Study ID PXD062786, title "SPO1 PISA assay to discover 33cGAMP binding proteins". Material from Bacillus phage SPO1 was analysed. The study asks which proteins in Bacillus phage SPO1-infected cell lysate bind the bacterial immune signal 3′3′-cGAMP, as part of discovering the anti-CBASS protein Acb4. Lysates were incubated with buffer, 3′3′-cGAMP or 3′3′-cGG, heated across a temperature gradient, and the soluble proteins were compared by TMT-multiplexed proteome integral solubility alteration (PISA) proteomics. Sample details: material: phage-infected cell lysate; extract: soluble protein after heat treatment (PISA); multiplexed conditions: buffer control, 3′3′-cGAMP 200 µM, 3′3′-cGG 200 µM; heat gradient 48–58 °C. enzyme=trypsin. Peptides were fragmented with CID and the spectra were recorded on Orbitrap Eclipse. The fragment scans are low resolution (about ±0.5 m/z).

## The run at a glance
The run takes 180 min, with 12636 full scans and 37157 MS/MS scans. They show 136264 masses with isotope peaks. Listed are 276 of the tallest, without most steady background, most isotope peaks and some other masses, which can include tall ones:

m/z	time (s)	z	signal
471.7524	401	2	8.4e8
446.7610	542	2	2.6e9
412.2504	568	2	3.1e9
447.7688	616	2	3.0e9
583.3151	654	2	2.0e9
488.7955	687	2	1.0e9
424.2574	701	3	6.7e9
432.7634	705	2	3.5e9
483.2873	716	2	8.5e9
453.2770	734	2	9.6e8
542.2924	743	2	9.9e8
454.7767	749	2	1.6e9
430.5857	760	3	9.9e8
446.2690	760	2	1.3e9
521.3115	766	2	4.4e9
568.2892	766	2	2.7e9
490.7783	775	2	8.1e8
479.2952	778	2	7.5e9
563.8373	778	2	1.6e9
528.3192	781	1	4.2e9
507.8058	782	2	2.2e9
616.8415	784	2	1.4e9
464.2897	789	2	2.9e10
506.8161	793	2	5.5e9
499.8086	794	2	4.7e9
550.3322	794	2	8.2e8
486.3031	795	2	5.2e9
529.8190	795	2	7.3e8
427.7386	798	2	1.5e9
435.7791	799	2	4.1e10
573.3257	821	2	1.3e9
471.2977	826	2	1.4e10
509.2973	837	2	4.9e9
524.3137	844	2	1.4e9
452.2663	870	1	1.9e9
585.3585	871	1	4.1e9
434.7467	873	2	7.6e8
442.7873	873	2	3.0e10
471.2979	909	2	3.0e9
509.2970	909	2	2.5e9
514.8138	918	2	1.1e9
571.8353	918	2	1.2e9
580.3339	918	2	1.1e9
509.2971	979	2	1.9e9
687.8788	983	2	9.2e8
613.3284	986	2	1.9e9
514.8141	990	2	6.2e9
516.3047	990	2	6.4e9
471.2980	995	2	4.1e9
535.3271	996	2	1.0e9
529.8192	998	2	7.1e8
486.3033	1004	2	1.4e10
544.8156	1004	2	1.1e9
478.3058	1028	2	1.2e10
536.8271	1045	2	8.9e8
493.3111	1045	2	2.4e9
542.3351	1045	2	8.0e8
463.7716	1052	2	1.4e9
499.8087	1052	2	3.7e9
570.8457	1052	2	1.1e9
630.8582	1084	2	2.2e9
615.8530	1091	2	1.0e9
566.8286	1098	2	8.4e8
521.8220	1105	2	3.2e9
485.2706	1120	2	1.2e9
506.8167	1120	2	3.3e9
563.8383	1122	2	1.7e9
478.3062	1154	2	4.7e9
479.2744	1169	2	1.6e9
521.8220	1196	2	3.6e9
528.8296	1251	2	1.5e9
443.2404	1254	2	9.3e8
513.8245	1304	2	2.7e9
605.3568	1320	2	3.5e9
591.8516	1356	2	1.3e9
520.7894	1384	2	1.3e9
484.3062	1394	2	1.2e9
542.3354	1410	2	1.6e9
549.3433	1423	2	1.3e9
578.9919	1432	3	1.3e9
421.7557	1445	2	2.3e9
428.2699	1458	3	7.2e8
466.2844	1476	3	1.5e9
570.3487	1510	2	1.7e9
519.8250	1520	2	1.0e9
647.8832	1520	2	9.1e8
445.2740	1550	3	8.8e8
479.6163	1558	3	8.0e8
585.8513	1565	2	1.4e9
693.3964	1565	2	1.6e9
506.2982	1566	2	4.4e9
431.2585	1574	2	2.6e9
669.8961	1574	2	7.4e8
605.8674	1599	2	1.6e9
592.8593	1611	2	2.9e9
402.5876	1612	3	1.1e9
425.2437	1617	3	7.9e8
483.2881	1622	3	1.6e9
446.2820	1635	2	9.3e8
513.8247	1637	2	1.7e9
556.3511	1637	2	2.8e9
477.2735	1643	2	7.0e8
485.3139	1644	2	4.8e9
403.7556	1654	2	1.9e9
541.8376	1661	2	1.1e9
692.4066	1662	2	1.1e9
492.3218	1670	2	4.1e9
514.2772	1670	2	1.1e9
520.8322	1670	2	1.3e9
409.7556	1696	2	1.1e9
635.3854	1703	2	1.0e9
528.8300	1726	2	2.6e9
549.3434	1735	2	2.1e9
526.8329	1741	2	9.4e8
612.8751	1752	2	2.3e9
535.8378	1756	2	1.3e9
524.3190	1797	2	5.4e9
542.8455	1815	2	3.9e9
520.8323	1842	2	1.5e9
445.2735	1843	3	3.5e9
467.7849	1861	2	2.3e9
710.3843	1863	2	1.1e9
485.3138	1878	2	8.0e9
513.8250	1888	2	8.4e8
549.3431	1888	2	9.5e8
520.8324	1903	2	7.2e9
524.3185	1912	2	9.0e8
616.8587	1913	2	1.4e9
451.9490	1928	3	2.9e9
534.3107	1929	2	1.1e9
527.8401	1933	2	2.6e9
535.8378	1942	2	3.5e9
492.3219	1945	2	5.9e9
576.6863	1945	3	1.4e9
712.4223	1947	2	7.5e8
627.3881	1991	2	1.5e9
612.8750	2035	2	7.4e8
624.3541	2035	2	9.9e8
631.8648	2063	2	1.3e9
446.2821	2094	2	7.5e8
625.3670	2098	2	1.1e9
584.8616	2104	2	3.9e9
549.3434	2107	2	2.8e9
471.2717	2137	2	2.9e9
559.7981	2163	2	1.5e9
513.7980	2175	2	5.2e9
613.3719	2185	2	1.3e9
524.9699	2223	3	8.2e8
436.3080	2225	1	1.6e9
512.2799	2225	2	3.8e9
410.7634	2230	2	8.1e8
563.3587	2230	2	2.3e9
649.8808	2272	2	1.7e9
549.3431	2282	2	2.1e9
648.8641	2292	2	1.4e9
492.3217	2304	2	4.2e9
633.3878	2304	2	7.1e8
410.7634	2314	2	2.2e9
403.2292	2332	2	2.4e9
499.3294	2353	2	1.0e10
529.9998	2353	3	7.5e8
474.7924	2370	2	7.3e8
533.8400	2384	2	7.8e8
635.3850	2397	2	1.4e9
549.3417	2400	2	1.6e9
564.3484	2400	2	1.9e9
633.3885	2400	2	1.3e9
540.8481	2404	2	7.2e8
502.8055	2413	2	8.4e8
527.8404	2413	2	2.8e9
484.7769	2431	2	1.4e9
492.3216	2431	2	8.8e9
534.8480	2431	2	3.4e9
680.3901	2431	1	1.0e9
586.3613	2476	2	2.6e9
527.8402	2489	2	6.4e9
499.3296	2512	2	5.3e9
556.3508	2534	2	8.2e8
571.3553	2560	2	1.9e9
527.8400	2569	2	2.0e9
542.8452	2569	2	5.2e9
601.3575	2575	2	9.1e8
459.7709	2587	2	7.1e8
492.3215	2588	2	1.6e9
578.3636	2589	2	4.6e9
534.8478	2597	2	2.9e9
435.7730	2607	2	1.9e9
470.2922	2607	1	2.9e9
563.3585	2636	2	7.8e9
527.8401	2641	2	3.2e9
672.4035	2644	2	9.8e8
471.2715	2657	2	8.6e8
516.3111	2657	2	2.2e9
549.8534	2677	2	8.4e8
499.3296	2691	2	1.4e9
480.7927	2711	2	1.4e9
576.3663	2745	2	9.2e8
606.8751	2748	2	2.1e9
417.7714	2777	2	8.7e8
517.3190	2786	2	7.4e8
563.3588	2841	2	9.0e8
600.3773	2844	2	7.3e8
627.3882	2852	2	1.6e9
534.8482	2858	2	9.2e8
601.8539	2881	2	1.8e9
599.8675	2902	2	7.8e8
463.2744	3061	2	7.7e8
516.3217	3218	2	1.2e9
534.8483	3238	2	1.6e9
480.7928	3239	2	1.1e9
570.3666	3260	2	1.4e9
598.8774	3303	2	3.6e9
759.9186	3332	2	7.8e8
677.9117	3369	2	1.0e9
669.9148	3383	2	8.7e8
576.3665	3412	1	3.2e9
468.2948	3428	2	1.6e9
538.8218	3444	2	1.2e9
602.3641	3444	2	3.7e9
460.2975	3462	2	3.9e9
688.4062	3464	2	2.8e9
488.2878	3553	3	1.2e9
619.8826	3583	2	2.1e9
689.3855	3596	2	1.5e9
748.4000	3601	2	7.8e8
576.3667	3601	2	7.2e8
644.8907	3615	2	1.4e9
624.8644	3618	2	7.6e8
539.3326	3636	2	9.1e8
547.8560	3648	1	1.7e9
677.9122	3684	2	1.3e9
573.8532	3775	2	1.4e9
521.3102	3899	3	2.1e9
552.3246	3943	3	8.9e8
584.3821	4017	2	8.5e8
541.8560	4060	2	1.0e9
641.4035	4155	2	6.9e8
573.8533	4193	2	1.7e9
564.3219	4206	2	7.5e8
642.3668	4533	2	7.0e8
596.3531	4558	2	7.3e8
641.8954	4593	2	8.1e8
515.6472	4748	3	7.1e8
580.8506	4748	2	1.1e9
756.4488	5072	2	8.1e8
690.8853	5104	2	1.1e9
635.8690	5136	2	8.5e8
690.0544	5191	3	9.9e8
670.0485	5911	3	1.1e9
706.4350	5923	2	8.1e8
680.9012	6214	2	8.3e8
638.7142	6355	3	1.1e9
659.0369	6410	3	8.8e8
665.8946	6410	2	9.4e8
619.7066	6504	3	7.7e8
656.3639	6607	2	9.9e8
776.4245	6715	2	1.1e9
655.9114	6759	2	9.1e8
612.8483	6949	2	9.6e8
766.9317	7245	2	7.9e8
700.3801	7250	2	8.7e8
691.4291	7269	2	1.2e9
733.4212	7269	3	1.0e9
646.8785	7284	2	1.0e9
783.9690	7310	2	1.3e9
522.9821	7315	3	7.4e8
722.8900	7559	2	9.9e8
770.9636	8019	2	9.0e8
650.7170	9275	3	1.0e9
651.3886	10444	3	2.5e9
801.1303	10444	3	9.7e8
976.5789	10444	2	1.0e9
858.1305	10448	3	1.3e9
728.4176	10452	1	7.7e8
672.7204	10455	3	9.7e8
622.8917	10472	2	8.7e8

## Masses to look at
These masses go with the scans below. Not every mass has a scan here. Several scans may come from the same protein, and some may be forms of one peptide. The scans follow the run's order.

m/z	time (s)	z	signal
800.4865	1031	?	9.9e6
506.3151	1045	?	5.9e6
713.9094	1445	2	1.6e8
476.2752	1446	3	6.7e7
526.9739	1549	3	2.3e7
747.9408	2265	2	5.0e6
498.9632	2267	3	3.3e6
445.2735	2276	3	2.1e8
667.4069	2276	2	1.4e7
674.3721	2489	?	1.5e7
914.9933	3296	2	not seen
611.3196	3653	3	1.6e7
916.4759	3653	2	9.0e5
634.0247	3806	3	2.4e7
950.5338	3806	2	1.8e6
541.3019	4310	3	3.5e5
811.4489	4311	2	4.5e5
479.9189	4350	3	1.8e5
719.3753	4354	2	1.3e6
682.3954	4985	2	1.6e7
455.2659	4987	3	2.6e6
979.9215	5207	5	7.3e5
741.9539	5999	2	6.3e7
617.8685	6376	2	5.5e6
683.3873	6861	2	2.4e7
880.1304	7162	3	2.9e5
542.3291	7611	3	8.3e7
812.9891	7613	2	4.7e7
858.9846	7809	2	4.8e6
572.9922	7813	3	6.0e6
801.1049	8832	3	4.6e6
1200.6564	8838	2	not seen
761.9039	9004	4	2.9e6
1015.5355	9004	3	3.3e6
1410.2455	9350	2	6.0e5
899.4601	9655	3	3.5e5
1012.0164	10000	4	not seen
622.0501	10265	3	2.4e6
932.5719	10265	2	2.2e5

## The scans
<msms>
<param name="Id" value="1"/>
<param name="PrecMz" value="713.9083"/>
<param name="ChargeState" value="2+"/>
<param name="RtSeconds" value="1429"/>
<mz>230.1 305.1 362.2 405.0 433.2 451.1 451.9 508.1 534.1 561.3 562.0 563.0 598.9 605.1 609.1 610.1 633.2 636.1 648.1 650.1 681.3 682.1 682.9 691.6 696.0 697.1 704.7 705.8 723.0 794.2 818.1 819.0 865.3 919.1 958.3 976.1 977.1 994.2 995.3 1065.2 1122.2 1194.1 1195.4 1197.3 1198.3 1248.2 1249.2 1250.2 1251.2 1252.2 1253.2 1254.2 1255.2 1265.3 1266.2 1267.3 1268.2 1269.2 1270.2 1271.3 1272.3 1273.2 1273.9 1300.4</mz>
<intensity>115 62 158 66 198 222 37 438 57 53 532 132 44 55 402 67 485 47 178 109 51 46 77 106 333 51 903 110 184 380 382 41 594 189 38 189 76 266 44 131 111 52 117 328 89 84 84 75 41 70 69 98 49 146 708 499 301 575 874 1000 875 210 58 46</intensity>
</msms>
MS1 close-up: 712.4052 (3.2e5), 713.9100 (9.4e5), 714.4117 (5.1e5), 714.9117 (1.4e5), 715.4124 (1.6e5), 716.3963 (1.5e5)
Fragment assignments:
451.1: y1+
508.1: y2+
609.1: y3+
723.0: y4+
794.2: y5+
865.3: y6+
994.2: y7+
1065.2: y8+
562.0: b3+
633.2: b4+
818.1: b6+
919.1: b7+
976.1: b8+
958.3: b8-H2O+
405.0: a2+
534.1: a3+
605.1: a4+
362.2: b1+ or y4++
704.7: parent-H2O++
451.9: y1+ iso1
563.0: b3+ iso1
610.1: y3+ iso1
819.0: b6+ iso1
977.1: b8+ iso1
995.3: y7+ iso1
Suggested sequence: [+304.2071]-GAEAANTGK[+304.2071]
Match probability: 0.99

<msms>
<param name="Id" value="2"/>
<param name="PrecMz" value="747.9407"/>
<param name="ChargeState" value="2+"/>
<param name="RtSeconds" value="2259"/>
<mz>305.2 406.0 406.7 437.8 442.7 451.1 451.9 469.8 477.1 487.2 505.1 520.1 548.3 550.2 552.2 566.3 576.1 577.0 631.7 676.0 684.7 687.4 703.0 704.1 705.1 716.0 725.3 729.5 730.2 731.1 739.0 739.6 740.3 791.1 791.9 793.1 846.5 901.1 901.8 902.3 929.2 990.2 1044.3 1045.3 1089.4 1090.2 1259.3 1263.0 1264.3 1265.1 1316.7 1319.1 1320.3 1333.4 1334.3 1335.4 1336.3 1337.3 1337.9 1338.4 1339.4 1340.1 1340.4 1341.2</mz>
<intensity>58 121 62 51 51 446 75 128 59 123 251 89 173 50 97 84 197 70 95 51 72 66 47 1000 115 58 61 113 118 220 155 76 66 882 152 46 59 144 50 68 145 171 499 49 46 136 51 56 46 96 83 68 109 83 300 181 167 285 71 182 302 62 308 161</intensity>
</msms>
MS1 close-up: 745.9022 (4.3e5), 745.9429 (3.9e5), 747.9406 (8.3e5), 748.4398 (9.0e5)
Fragment assignments:
451.1: y1+
791.1: y4+
990.2: y6+
1089.4: y7+
406.0: b1+
505.1: b2+
576.1: b3+
704.1: b4+
929.2: b6+
1044.3: b7+
902.3: y5-NH3+
487.2: b2-H2O+
477.1: a2+
548.3: a3+
739.0: parent-H2O++
451.9: y1+ iso1
577.0: b3+ iso1
705.1: b4+ iso1
1045.3: b7+ iso1
Suggested sequence: [+304.2071]-TVAQPQDK[+304.2071]
Match probability: 0.99

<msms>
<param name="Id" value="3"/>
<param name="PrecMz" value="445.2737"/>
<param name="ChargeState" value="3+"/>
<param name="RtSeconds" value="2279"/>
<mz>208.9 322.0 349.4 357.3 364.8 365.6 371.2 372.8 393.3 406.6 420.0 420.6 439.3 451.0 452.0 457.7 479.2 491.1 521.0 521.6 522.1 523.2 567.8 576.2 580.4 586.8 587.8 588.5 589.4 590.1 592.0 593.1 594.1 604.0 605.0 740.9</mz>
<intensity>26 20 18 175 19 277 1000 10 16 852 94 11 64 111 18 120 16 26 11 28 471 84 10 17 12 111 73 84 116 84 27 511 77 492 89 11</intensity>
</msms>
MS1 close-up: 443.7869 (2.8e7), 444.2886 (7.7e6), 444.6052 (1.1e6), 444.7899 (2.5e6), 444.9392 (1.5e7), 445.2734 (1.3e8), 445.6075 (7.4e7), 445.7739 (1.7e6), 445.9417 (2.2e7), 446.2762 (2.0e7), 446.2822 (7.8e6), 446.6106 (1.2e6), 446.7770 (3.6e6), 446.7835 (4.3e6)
Fragment assignments:
451.0: y1+
522.1: y2+
593.1: y3+
365.6: y4++
457.7: y6++
420.0: b1+
491.1: b2+
604.0: b3+
371.2: b4++
406.6: b5++
439.3: parent-H2O+++
452.0: y1+ iso1
523.2: y2+ iso1
594.1: y3+ iso1
605.0: b3+ iso1
Suggested sequence: [+304.2071]-DALHAAK[+304.2071]
Match probability: 0.99

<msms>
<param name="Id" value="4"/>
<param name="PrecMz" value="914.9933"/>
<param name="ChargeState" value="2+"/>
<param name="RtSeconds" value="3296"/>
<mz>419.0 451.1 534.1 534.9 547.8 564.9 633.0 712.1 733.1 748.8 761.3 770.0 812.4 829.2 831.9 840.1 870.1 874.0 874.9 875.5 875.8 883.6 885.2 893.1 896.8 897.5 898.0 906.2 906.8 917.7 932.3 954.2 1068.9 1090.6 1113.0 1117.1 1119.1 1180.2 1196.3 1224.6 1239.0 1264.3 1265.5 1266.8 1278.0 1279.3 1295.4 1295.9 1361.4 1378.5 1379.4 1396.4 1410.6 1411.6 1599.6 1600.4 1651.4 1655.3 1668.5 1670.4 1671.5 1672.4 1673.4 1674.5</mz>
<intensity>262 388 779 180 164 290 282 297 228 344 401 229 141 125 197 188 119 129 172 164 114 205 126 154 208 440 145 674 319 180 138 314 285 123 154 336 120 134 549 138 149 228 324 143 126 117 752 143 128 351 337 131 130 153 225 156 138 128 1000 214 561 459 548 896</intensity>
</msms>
Fragment assignments:
451.1: y1+
564.9: y2+
712.1: y3+
840.1: y4+
954.2: y5+
534.9: y6++
1196.3: y7+
1295.4: y8+
1410.6: y9+
419.0: b1+
534.1: b2+
633.0: b3+
761.3: b4+
1117.1: b7+
1264.3: b8+
1378.5: b9+
1361.4: b9-NH3+
733.1: a4+
906.2: parent-H2O++
906.8: parent-NH3++
1379.4: b9+ iso1
Suggested sequence: [+304.2071]-NDVQNNQFNK[+304.2071]
Match probability: 0.99

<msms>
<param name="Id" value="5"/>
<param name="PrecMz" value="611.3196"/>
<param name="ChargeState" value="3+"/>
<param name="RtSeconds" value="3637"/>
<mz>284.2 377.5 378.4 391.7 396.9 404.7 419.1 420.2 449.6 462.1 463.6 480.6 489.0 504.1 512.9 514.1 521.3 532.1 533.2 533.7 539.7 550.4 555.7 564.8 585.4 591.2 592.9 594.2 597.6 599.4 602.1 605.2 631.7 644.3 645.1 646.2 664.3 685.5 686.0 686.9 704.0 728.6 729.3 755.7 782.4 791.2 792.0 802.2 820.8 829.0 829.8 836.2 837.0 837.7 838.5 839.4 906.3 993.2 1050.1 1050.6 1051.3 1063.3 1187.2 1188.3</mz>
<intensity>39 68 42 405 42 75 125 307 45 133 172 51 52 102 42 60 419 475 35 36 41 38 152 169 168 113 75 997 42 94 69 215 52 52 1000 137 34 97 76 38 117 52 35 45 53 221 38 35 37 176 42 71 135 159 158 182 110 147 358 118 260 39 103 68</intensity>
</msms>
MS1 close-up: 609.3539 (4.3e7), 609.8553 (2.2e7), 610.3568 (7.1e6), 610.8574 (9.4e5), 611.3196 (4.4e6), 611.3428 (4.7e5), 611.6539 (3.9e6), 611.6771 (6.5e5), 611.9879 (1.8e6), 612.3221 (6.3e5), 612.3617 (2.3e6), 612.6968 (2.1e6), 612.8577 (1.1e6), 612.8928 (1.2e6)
Fragment assignments:
462.1: y4+
591.2: y5+
704.0: y6+
791.2: y7+
906.3: y8+
993.2: y9+
1050.1: y10+
1187.2: y11+
594.2: y11++
419.1: b1+
532.1: b2+
645.1: b3+
782.4: b4+
391.7: b4++
839.4: b5+
420.2: b5++
463.6: b6++
521.3: b7++
564.8: b8++
685.5: b10++
729.3: b11++
829.0: b13++
514.1: b2-H2O+
555.7: b8-H2O++
504.1: a2+
605.2: parent-H2O+++
533.2: b2+ iso1
646.2: b3+ iso1
792.0: y7+ iso1
1188.3: y11+ iso1
Suggested sequence: [+304.2071]-NIIHGSDSLESAER
Match probability: 0.99

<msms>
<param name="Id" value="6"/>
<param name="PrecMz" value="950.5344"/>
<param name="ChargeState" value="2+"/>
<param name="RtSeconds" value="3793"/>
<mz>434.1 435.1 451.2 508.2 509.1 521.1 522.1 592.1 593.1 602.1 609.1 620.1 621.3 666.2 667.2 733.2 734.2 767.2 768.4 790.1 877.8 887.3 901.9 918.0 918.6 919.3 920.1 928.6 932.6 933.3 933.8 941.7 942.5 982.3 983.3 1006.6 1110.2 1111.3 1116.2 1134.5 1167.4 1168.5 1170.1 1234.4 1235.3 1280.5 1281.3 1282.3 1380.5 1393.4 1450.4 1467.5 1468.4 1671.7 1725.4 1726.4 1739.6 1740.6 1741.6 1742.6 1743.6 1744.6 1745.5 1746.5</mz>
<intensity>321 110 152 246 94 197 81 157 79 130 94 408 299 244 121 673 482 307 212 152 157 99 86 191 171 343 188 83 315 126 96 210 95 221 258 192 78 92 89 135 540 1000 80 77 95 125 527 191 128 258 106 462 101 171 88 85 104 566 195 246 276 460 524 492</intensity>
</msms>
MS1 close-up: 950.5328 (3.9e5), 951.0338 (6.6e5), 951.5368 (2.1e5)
Fragment assignments:
451.2: y1+
508.2: y2+
609.1: y3+
666.2: y4+
767.2: y5+
982.3: y7+
1110.2: y8+
1167.4: y9+
1280.5: y10+
434.1: b1+
521.1: b2+
620.1: b3+
733.2: b4+
1234.4: b9+
602.1: b3-H2O+
592.1: a3+ or y3-NH3+
435.1: b1+ iso1
509.1: y2+ iso1
522.1: b2+ iso1
667.2: y4+ iso1
Suggested sequence: [+304.2071]-ESVIGQSQTGTGK[+304.2071]
Match probability: 0.99

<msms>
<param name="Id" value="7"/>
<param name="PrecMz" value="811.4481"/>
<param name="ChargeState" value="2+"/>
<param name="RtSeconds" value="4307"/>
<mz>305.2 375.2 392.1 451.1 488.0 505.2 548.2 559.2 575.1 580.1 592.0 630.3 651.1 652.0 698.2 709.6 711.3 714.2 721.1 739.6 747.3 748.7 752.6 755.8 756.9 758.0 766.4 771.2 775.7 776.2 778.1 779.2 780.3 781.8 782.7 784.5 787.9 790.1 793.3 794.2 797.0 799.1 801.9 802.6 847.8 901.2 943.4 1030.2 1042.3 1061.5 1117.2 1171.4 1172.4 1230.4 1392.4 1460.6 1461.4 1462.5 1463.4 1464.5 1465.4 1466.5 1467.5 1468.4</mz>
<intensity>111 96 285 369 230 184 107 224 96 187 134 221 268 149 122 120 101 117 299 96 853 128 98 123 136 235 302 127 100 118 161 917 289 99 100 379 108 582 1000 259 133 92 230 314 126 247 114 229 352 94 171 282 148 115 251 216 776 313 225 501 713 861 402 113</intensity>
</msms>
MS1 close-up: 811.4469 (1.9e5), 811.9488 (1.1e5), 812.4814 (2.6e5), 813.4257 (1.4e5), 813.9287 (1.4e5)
Fragment assignments:
451.1: y1+
580.1: y2+
651.1: y3+
901.2: y5+
1030.2: y6+
1117.2: y7+
559.2: y7++
1230.4: y8+
392.1: b1+
505.2: b2+
592.0: b3+
721.1: b4+
1042.3: b7+
1171.4: b8+
802.6: parent-H2O++
652.0: y3+ iso1
1172.4: b8+ iso1
Suggested sequence: [+304.2071]-SLSESYAEK[+304.2071]
Match probability: 0.99

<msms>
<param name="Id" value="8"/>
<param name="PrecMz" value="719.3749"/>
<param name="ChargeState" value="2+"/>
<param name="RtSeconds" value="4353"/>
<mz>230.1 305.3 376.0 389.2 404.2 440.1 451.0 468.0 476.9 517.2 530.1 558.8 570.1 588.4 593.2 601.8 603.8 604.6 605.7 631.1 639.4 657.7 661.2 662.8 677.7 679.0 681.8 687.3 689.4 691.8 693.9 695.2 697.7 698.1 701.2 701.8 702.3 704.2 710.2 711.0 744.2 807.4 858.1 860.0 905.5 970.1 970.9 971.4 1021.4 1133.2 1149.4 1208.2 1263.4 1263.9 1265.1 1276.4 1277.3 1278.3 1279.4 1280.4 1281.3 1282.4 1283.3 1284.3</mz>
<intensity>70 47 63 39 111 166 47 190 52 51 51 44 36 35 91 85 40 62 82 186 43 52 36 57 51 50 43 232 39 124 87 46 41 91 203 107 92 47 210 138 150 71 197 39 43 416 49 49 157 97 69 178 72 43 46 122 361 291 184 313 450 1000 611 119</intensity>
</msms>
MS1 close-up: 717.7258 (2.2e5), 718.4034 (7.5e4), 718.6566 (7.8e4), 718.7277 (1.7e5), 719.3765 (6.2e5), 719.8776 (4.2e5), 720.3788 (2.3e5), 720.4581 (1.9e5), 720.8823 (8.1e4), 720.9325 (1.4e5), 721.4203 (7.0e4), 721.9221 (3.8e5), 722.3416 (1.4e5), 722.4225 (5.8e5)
Fragment assignments:
693.9: y5+
807.4: y6+
404.2: y6++
970.1: y7+
468.0: b1+
631.1: b2+
744.2: b3+
858.1: b4+
1021.4: b5+
1149.4: b6+
1263.4: b7+
440.1: a1+
710.2: parent-H2O++
Suggested sequence: [+304.2071]-YYLNYQNR
Match probability: 0.99

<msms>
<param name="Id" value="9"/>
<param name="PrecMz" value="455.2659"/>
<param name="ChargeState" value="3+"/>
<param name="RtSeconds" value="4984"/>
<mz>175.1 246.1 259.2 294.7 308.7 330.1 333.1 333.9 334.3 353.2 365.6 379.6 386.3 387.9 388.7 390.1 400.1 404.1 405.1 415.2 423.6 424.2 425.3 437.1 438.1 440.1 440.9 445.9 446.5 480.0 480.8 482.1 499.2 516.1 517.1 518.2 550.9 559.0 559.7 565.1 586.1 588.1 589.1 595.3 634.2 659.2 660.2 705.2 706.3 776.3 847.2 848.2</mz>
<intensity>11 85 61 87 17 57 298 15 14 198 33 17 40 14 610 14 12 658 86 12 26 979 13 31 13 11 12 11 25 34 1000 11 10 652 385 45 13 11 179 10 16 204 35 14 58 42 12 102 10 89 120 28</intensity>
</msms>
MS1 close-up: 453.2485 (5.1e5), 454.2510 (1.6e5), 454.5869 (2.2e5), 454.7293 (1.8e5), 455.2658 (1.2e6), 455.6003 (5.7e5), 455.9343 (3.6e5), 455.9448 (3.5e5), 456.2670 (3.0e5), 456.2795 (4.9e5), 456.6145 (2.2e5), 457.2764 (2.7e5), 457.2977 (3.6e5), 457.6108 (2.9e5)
Fragment assignments:
246.1: y2+
333.1: y3+
259.2: y5++
588.1: y6+
294.7: y6++
659.2: y7+
330.1: y7++
365.6: y8++
634.2: b3+
705.2: b4+
353.2: b4++
776.3: b5+
388.7: b5++
847.2: b6+
424.2: b6++
516.1: b8++
559.7: b9++
404.1: y4+ or b1+
480.8: y10++ or b7++
589.1: y6+ iso1
660.2: y7+ iso1
706.3: b4+ iso1
848.2: b6+ iso1
Suggested sequence: [+304.2071]-VTEAAALASAR
Match probability: 0.99

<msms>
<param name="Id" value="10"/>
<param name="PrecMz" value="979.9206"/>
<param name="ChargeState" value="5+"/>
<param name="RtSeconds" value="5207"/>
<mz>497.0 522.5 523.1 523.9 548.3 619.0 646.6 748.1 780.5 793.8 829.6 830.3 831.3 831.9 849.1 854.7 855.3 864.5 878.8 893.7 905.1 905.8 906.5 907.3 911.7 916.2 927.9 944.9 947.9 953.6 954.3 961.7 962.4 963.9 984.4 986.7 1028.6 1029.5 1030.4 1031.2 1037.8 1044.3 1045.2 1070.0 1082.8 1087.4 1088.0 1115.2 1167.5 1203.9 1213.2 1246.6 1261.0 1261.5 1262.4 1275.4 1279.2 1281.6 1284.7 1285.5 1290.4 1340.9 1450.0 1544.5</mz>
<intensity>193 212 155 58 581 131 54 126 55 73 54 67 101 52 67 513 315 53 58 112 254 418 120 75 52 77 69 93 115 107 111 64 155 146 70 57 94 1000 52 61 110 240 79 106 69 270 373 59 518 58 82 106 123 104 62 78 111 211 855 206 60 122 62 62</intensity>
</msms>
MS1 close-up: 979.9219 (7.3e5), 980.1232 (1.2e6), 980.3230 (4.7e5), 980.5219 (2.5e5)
Fragment assignments: no ion series assigned
Suggested sequence: no reliable match

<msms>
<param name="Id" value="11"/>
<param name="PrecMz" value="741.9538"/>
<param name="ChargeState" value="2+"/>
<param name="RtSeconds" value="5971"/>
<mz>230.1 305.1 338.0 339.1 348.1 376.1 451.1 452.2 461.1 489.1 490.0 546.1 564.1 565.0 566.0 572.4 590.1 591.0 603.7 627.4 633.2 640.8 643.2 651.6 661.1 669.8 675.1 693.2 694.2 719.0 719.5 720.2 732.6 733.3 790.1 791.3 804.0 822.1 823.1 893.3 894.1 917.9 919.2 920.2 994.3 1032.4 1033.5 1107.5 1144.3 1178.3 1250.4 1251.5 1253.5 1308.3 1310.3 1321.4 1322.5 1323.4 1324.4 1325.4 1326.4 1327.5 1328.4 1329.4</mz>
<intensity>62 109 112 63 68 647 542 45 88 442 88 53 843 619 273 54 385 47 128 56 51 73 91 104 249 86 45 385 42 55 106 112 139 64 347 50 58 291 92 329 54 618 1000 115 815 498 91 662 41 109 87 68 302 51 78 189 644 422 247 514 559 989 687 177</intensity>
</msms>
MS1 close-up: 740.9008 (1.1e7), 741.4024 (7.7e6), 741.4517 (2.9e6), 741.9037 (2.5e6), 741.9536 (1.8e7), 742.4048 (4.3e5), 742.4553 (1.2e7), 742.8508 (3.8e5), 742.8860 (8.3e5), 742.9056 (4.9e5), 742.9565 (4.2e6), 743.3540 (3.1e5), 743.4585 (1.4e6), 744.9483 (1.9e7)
Fragment assignments:
451.1: y1+
564.1: y2+
693.2: y3+
822.1: y4+
893.3: y5+
994.3: y6+
1107.5: y7+
376.1: b1+
489.1: b2+
590.1: b3+
661.1: b4+
790.1: b5+
919.2: b6+
1032.4: b7+
546.1: y2-H2O+
675.1: y3-H2O+
572.4: b3-H2O+
643.2: b4-H2O+
348.1: a1+
461.1: a2+
633.2: a4+
732.6: parent-H2O++
452.2: y1+ iso1
490.0: b2+ iso1
591.0: b3+ iso1
694.2: y3+ iso1
791.3: b5+ iso1
823.1: y4+ iso1
894.1: y5+ iso1
920.2: b6+ iso1
1033.5: b7+ iso1
Suggested sequence: [+304.2071]-AITAEELK[+304.2071]
Match probability: 0.99

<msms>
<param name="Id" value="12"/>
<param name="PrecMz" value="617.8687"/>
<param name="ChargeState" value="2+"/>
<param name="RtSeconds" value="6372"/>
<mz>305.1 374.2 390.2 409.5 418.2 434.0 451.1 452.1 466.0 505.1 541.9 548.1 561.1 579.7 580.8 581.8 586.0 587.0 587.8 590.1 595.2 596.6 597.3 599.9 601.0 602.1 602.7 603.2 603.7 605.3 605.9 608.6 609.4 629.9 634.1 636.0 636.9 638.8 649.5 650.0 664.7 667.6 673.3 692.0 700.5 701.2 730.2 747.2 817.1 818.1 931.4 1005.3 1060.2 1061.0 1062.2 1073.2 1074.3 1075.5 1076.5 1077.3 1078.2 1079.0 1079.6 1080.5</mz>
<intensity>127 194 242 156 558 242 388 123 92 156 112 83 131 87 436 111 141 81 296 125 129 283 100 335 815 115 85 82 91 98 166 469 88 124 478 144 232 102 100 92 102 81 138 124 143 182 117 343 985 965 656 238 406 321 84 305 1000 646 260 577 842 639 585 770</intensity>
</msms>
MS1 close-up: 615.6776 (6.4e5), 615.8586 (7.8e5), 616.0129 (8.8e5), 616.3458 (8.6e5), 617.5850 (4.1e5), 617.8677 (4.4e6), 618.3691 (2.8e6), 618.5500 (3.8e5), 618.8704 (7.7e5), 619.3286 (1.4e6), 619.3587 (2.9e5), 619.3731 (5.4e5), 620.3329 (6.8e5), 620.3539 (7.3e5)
Fragment assignments:
601.0: y5+
730.2: y6+
817.1: y7+
418.2: b1+
505.1: b2+
634.1: b3+
747.2: b4+
931.4: b6+
1060.2: b7+
608.6: parent-H2O++
602.1: y5+ iso1
1061.0: b7+ iso1
Suggested sequence: [+304.2071]-ISELALER
Match probability: 0.99

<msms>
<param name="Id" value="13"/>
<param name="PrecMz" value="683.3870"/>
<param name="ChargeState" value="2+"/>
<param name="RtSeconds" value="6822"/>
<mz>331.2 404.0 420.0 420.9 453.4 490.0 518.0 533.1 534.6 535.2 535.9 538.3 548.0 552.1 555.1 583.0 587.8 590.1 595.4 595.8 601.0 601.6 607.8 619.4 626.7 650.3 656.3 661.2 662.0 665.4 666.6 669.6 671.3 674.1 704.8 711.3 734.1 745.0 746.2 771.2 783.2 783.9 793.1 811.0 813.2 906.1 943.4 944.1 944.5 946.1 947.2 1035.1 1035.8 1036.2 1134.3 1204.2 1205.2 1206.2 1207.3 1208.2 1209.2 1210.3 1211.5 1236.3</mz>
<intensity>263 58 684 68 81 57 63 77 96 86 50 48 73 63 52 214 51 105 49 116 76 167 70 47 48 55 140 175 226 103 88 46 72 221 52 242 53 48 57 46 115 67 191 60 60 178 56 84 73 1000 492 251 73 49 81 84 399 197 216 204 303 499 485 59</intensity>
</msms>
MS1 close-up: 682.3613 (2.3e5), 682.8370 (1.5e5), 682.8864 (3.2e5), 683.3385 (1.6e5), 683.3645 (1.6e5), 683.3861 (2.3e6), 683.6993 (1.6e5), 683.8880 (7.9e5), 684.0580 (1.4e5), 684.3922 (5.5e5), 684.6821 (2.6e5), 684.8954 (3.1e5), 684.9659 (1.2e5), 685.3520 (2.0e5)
Fragment assignments:
783.2: y7+
946.1: y8+
420.0: b1+
583.0: b2+
793.1: b4+
906.1: b5+
1035.1: b6+
1134.3: b7+
662.0: b3-H2O+
674.1: parent-H2O++
420.9: b1+ iso1
947.2: y8+ iso1
Suggested sequence: [+304.2071]-DYPLIEVGR
Match probability: 0.95

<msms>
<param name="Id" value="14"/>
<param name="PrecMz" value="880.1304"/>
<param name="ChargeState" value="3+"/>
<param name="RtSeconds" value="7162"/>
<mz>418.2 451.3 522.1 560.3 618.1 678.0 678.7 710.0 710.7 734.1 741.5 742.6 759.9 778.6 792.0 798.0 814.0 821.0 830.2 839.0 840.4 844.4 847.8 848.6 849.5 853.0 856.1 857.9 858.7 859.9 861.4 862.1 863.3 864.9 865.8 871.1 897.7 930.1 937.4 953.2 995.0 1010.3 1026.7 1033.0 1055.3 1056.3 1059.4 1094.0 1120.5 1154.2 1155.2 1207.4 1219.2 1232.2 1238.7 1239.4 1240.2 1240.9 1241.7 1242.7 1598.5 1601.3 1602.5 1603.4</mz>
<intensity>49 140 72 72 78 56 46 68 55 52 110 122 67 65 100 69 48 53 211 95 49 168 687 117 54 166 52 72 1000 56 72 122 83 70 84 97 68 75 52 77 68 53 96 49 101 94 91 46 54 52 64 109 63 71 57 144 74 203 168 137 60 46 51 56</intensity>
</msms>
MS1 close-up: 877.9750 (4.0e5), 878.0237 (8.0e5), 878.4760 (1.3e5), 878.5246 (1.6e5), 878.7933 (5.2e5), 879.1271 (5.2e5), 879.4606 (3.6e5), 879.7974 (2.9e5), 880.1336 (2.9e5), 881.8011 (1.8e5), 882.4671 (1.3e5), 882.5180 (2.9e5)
Fragment assignments:
451.3: y1+
522.1: y2+
1055.3: y6+
759.9: y10++
1010.3: y15++
618.1: b3+
844.4: b5+
742.6: b11++
792.0: b12++
865.8: b13++
930.1: b14++
1094.0: b17++
Suggested sequence: [+304.2071]-AELPEGM[+15.9949]AVHQVFEEQAK[+304.2071] selected as M+1
Match probability: 0.98

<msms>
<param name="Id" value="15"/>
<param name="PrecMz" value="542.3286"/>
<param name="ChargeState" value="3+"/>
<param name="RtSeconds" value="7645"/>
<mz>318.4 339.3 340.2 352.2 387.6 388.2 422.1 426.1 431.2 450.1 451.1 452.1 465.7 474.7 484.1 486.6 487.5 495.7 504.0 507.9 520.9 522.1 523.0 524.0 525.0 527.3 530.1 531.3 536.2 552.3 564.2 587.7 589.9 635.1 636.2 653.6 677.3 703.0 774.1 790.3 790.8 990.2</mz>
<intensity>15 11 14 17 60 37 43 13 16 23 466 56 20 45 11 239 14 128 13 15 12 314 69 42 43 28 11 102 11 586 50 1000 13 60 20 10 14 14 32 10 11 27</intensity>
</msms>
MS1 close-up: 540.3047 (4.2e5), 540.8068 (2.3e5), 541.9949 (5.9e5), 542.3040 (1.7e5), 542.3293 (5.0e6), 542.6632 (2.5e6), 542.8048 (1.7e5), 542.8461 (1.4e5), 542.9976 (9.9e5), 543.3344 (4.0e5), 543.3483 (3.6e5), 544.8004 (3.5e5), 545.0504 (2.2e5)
Fragment assignments:
451.1: y1+
522.1: y2+
635.1: y3+
774.1: b5+
387.6: b5++
990.2: b7+
495.7: b7++
552.3: b8++
587.7: b9++
422.1: b6-H2O++
486.6: b7-H2O++
452.1: y1+ iso1
523.0: y2+ iso1
636.2: y3+ iso1
Suggested sequence: [+304.2071]-GVELASELAK[+304.2071]
Match probability: 0.99

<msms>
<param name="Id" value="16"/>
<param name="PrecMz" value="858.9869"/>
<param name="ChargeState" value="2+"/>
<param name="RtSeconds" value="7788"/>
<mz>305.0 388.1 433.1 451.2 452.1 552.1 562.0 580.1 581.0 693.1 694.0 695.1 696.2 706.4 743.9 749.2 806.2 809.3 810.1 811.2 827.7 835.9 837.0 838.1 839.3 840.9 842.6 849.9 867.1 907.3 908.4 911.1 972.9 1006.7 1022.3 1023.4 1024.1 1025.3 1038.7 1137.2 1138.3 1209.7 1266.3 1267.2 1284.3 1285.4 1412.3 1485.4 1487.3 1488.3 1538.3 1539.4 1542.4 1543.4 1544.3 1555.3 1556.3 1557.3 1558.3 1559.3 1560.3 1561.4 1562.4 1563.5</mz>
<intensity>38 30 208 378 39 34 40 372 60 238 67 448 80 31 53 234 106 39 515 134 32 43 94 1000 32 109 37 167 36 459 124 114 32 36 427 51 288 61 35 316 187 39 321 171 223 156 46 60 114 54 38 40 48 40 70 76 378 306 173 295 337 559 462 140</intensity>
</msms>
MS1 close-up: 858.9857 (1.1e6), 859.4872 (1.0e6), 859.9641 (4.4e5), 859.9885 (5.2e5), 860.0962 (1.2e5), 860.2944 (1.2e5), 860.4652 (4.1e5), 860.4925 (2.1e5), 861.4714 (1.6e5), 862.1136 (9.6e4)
Fragment assignments:
451.2: y1+
693.1: y3+
806.2: y4+
907.3: y5+
1022.3: y6+
1284.3: y8+
695.1: b3+
810.1: b4+
911.1: b5+
1024.1: b6+
1266.3: b8+
552.1: a2+
433.1: b1+ or y1-H2O+
580.1: y2+ or b2+
1137.2: y7+ or b7+
849.9: parent-H2O++
452.1: y1+ iso1
694.0: y3+ iso1
696.2: b3+ iso1
811.2: b4+ iso1
908.4: y5+ iso1
1023.4: y6+ iso1
1025.3: b6+ iso1
1267.2: b8+ iso1
1285.4: y8+ iso1
Suggested sequence: [+304.2071]-QFDDTLLEK[+304.2071]
Match probability: 0.99

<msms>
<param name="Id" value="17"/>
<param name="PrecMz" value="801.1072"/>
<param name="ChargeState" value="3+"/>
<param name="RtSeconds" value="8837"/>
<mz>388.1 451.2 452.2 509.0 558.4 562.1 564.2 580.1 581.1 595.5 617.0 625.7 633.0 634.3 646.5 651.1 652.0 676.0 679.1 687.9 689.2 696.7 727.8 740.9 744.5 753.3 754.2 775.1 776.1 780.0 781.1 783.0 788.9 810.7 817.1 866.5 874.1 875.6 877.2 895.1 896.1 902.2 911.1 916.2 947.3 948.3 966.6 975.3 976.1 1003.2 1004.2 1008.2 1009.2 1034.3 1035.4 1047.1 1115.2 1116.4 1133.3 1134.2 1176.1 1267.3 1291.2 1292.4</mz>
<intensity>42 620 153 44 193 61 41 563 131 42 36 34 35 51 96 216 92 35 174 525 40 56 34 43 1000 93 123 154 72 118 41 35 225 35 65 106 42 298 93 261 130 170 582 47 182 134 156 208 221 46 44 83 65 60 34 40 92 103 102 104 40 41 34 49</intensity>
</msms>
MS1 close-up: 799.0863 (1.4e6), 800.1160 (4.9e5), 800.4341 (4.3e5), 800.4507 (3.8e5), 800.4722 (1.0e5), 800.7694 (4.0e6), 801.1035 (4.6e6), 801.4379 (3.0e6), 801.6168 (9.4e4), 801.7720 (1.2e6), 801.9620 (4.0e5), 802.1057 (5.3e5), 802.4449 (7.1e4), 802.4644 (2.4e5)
Fragment assignments:
451.2: y1+
580.1: y2+
651.1: y3+
780.0: y4+
895.1: y5+
1008.2: y6+
1267.3: y9+
676.0: b3+
775.1: b4+
947.3: b6+
1034.3: b7+
1133.3: b8+
595.5: b9++
646.5: b10++
696.7: b11++
753.3: b12++
810.7: b13++
875.6: b14++
911.1: b15++
562.1: y2-H2O+
877.2: y5-H2O+
687.9: b11-H2O++
744.5: b12-H2O++
452.2: y1+ iso1
581.1: y2+ iso1
652.0: y3+ iso1
776.1: b4+ iso1
781.1: y4+ iso1
896.1: y5+ iso1
948.3: b6+ iso1
1009.2: y6+ iso1
1035.4: b7+ iso1
Suggested sequence: [+304.2071]-EELVTASVGTTLDEAEK[+304.2071] selected as M+1
Match probability: 0.99

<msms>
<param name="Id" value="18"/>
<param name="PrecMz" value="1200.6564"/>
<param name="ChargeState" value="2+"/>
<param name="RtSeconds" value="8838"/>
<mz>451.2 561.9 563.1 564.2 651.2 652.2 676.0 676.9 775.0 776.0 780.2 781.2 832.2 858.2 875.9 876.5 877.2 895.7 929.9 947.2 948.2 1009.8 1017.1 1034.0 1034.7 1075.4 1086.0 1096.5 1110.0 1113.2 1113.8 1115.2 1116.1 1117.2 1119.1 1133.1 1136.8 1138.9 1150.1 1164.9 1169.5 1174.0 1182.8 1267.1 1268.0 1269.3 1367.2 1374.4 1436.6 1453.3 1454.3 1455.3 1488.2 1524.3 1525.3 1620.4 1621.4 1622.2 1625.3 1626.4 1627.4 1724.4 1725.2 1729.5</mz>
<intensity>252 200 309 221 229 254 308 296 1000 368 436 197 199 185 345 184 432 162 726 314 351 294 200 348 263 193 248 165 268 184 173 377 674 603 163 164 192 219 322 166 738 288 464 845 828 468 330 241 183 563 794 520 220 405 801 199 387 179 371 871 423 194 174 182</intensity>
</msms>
Fragment assignments:
451.2: y1+
651.2: y3+
780.2: y4+
1524.3: y12+
563.1: b2+
676.0: b3+
775.0: b4+
947.2: b6+
1436.6: y11-NH3+
858.2: b5-H2O+
776.0: b4+ iso1
781.2: y4+ iso1
Suggested sequence: [+304.2071]-EELVTASVGTTLDEAEK[+304.2071]
Match probability: 0.99

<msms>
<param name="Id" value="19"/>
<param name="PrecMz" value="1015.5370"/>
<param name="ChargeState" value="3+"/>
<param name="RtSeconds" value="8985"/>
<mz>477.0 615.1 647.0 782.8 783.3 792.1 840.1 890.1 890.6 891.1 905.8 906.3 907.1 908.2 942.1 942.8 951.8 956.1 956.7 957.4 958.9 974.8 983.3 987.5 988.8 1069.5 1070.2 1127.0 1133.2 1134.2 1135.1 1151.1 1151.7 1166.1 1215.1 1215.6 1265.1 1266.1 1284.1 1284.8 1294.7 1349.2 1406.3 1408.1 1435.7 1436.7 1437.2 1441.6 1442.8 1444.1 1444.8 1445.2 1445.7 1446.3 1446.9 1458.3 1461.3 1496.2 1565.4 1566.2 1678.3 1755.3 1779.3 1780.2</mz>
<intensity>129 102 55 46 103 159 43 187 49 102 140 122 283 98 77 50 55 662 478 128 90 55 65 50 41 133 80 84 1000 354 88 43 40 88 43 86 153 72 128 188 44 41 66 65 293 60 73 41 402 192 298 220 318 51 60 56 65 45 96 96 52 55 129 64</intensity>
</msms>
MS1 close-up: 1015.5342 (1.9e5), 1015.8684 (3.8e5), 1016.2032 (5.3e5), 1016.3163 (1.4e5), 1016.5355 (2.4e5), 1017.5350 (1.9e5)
Fragment assignments:
615.1: y5+
907.1: y7+
1133.2: y9+
1565.4: y10+
783.3: y10++
890.6: y12++
1070.2: y15++
1127.0: y16++
1284.8: y18++
477.0: b2+
792.1: b4+
906.3: b5+
1166.1: b7+
1265.1: b8+
956.1: b11++
1069.5: b13++
1151.1: b14++
1215.6: b15++
1435.7: b19++
908.2: y7+ iso1
1134.2: y9+ iso1
1266.1: b8+ iso1
1566.2: y10+ iso1
Suggested sequence: [+304.2071]-GDWENPYVTLK[+304.2071]PEYEAQQIR
Match probability: 0.99

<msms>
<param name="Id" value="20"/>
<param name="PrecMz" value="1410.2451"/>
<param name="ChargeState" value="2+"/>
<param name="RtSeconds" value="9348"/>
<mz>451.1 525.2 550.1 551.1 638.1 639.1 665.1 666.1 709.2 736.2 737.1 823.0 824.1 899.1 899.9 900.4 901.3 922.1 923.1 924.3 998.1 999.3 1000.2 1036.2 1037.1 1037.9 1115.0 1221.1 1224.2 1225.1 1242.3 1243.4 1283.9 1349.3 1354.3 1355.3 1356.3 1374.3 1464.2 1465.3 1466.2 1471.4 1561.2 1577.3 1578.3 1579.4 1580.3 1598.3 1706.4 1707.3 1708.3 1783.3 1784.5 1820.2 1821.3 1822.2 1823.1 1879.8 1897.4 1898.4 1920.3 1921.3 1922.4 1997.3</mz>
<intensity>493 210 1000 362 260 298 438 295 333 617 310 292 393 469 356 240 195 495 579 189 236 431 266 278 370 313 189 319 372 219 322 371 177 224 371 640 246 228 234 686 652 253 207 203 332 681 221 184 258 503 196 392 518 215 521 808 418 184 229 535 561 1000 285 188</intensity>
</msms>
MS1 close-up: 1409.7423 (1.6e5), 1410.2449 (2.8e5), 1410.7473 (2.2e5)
Fragment assignments:
451.1: y1+
550.1: y2+
665.1: y3+
736.2: y4+
899.1: y5+
1354.3: y9+
525.2: b2+
638.1: b3+
709.2: b4+
823.0: b5+
922.1: b6+
1036.2: b7+
1349.3: b10+
1879.8: y14-NH3+
551.1: y2+ iso1
737.1: y4+ iso1
Suggested sequence: [+304.2071]-GYLANVNGQQDIQDVYADVK[+304.2071] selected as M+1
Match probability: 0.75
Competing matches: [+304.2071]-GYLANVN[+0.9840]GQQDIQDVYADVK[+304.2071] (0.20)

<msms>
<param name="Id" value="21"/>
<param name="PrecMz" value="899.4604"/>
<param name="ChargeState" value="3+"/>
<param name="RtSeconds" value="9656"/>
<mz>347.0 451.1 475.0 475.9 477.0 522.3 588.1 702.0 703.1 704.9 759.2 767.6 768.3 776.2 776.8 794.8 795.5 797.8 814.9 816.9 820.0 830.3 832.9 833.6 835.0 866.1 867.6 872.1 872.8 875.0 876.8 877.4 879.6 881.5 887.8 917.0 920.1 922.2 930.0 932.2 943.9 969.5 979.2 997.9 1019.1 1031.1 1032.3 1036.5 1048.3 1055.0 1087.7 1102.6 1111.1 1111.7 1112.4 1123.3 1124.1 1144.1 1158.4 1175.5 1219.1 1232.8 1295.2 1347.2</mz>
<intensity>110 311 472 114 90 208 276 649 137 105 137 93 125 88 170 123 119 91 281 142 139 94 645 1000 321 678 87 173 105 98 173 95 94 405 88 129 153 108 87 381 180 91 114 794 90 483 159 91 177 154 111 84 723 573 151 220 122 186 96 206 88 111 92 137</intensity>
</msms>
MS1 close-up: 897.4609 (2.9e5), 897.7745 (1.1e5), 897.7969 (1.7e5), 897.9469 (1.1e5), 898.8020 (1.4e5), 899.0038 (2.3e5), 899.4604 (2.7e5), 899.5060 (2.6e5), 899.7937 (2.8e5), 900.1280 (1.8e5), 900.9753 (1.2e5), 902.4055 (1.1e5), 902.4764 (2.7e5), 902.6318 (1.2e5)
Fragment assignments:
347.0: y3+
475.0: y4+
588.1: y5+
702.0: y6+
1031.1: y9+
1144.1: y10+
887.8: y16++
969.5: y17++
759.2: b4+
922.2: b5+
1036.5: b6+
1123.3: b7+
1295.2: b9+
776.8: b11++
833.6: b12++
876.8: b13++
997.9: b15++
1055.0: b16++
1111.1: b17++
1175.5: b18++
1232.8: b19++
767.6: b11-H2O++
932.2: b14-H2O++
475.9: y4+ iso1
703.1: y6+ iso1
1032.3: y9+ iso1
1124.1: b7+ iso1
Suggested sequence: [+304.2071]-LVEIYNSGDEQISELNIQDGR
Match probability: 0.99

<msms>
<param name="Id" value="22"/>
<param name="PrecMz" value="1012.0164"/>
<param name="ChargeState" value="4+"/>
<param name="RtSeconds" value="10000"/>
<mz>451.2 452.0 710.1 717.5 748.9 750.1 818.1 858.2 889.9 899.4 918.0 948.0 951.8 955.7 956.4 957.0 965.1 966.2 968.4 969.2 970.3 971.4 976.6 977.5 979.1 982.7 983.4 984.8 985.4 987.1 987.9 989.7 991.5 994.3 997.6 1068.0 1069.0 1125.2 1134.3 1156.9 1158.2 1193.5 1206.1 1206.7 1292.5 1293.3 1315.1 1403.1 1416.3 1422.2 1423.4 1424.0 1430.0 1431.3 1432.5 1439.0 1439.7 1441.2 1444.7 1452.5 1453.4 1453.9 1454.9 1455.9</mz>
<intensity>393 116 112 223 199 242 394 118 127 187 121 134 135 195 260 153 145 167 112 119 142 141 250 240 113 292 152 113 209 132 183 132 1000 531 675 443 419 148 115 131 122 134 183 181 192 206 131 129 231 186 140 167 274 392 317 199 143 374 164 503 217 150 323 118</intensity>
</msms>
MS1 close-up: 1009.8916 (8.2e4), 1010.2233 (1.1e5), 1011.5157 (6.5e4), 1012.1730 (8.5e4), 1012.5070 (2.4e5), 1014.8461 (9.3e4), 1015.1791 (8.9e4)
Fragment assignments:
451.2: y1+
818.1: y13++
1156.9: y19++
1068.0: b18++
1206.1: b20++
1453.9: b25-H2O++
452.0: y1+ iso1
Suggested sequence: [+304.2071]-M[+15.9949]PGVTDANVNLATETSNVIYDPAETGTAAIQEK[+304.2071]
Match probability: 0.65
Competing matches: other (0.35)

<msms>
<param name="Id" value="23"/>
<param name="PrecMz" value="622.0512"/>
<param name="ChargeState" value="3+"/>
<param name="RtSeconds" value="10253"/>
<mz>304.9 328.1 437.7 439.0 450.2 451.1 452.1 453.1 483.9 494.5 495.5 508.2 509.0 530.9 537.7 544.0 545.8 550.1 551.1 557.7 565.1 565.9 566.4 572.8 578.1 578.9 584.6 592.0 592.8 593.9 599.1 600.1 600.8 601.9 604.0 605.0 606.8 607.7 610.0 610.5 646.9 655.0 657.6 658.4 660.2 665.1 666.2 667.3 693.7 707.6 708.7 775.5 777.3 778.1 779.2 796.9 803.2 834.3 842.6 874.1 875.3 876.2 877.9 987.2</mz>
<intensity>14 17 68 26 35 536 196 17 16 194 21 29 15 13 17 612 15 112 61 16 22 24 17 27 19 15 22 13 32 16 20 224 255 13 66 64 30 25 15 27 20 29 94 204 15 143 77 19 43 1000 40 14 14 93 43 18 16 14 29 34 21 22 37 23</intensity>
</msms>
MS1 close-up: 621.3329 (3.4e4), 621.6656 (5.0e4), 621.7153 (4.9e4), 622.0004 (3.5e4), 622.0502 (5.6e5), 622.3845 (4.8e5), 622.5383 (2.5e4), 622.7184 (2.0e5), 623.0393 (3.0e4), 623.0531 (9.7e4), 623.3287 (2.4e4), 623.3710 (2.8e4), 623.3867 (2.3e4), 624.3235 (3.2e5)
Fragment assignments:
451.1: y1+
550.1: y2+
665.1: y3+
778.1: y4+
874.1: b7+
437.7: b7++
987.2: b8+
494.5: b8++
544.0: b9++
600.8: b10++
658.4: b11++
707.6: b12++
599.1: b4-H2O+
452.1: y1+ iso1
666.2: y3+ iso1
779.2: y4+ iso1
875.3: b7+ iso1
Suggested sequence: [+304.2071]-IAAGADAIVLDVK[+304.2071]
Match probability: 0.99

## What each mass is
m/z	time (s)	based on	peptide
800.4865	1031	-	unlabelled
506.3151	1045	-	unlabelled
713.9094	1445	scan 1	[+304.2071]-GAEAANTGK[+304.2071]
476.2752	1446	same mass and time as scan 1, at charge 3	[+304.2071]-GAEAANTGK[+304.2071]
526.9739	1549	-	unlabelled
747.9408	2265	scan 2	[+304.2071]-TVAQPQDK[+304.2071]
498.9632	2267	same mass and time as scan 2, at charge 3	[+304.2071]-TVAQPQDK[+304.2071]
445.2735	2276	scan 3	[+304.2071]-DALHAAK[+304.2071]
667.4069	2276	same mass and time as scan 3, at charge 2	[+304.2071]-DALHAAK[+304.2071]
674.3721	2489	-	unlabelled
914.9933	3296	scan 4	[+304.2071]-NDVQNNQFNK[+304.2071]
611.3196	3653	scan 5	[+304.2071]-NIIHGSDSLESAER
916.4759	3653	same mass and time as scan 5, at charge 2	[+304.2071]-NIIHGSDSLESAER
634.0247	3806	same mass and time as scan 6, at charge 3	[+304.2071]-ESVIGQSQTGTGK[+304.2071]
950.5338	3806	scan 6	[+304.2071]-ESVIGQSQTGTGK[+304.2071]
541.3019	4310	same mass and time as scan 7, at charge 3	[+304.2071]-SLSESYAEK[+304.2071]
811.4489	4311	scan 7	[+304.2071]-SLSESYAEK[+304.2071]
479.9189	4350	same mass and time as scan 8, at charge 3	[+304.2071]-YYLNYQNR
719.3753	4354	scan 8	[+304.2071]-YYLNYQNR
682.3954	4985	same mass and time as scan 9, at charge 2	[+304.2071]-VTEAAALASAR
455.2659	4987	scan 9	[+304.2071]-VTEAAALASAR
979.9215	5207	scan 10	unlabelled
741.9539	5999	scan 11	[+304.2071]-AITAEELK[+304.2071]
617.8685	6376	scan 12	[+304.2071]-ISELALER
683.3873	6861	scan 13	[+304.2071]-DYPLIEVGR
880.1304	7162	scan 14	[+304.2071]-AELPEGM[+15.9949]AVHQVFEEQAK[+304.2071] selected as M+1
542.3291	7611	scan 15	[+304.2071]-GVELASELAK[+304.2071]
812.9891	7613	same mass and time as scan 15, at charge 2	[+304.2071]-GVELASELAK[+304.2071]
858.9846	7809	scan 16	[+304.2071]-QFDDTLLEK[+304.2071]
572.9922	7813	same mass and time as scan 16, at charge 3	[+304.2071]-QFDDTLLEK[+304.2071]
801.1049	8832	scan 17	[+304.2071]-EELVTASVGTTLDEAEK[+304.2071] selected as M+1
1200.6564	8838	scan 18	[+304.2071]-EELVTASVGTTLDEAEK[+304.2071]
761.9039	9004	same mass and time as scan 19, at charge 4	[+304.2071]-GDWENPYVTLK[+304.2071]PEYEAQQIR
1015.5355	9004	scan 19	[+304.2071]-GDWENPYVTLK[+304.2071]PEYEAQQIR
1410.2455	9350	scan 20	[+304.2071]-GYLANVNGQQDIQDVYADVK[+304.2071] selected as M+1 (uncertain)
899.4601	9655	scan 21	[+304.2071]-LVEIYNSGDEQISELNIQDGR
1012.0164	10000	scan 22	[+304.2071]-M[+15.9949]PGVTDANVNLATETSNVIYDPAETGTAAIQEK[+304.2071] (uncertain)
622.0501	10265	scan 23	[+304.2071]-IAAGADAIVLDVK[+304.2071]
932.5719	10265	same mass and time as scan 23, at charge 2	[+304.2071]-IAAGADAIVLDVK[+304.2071]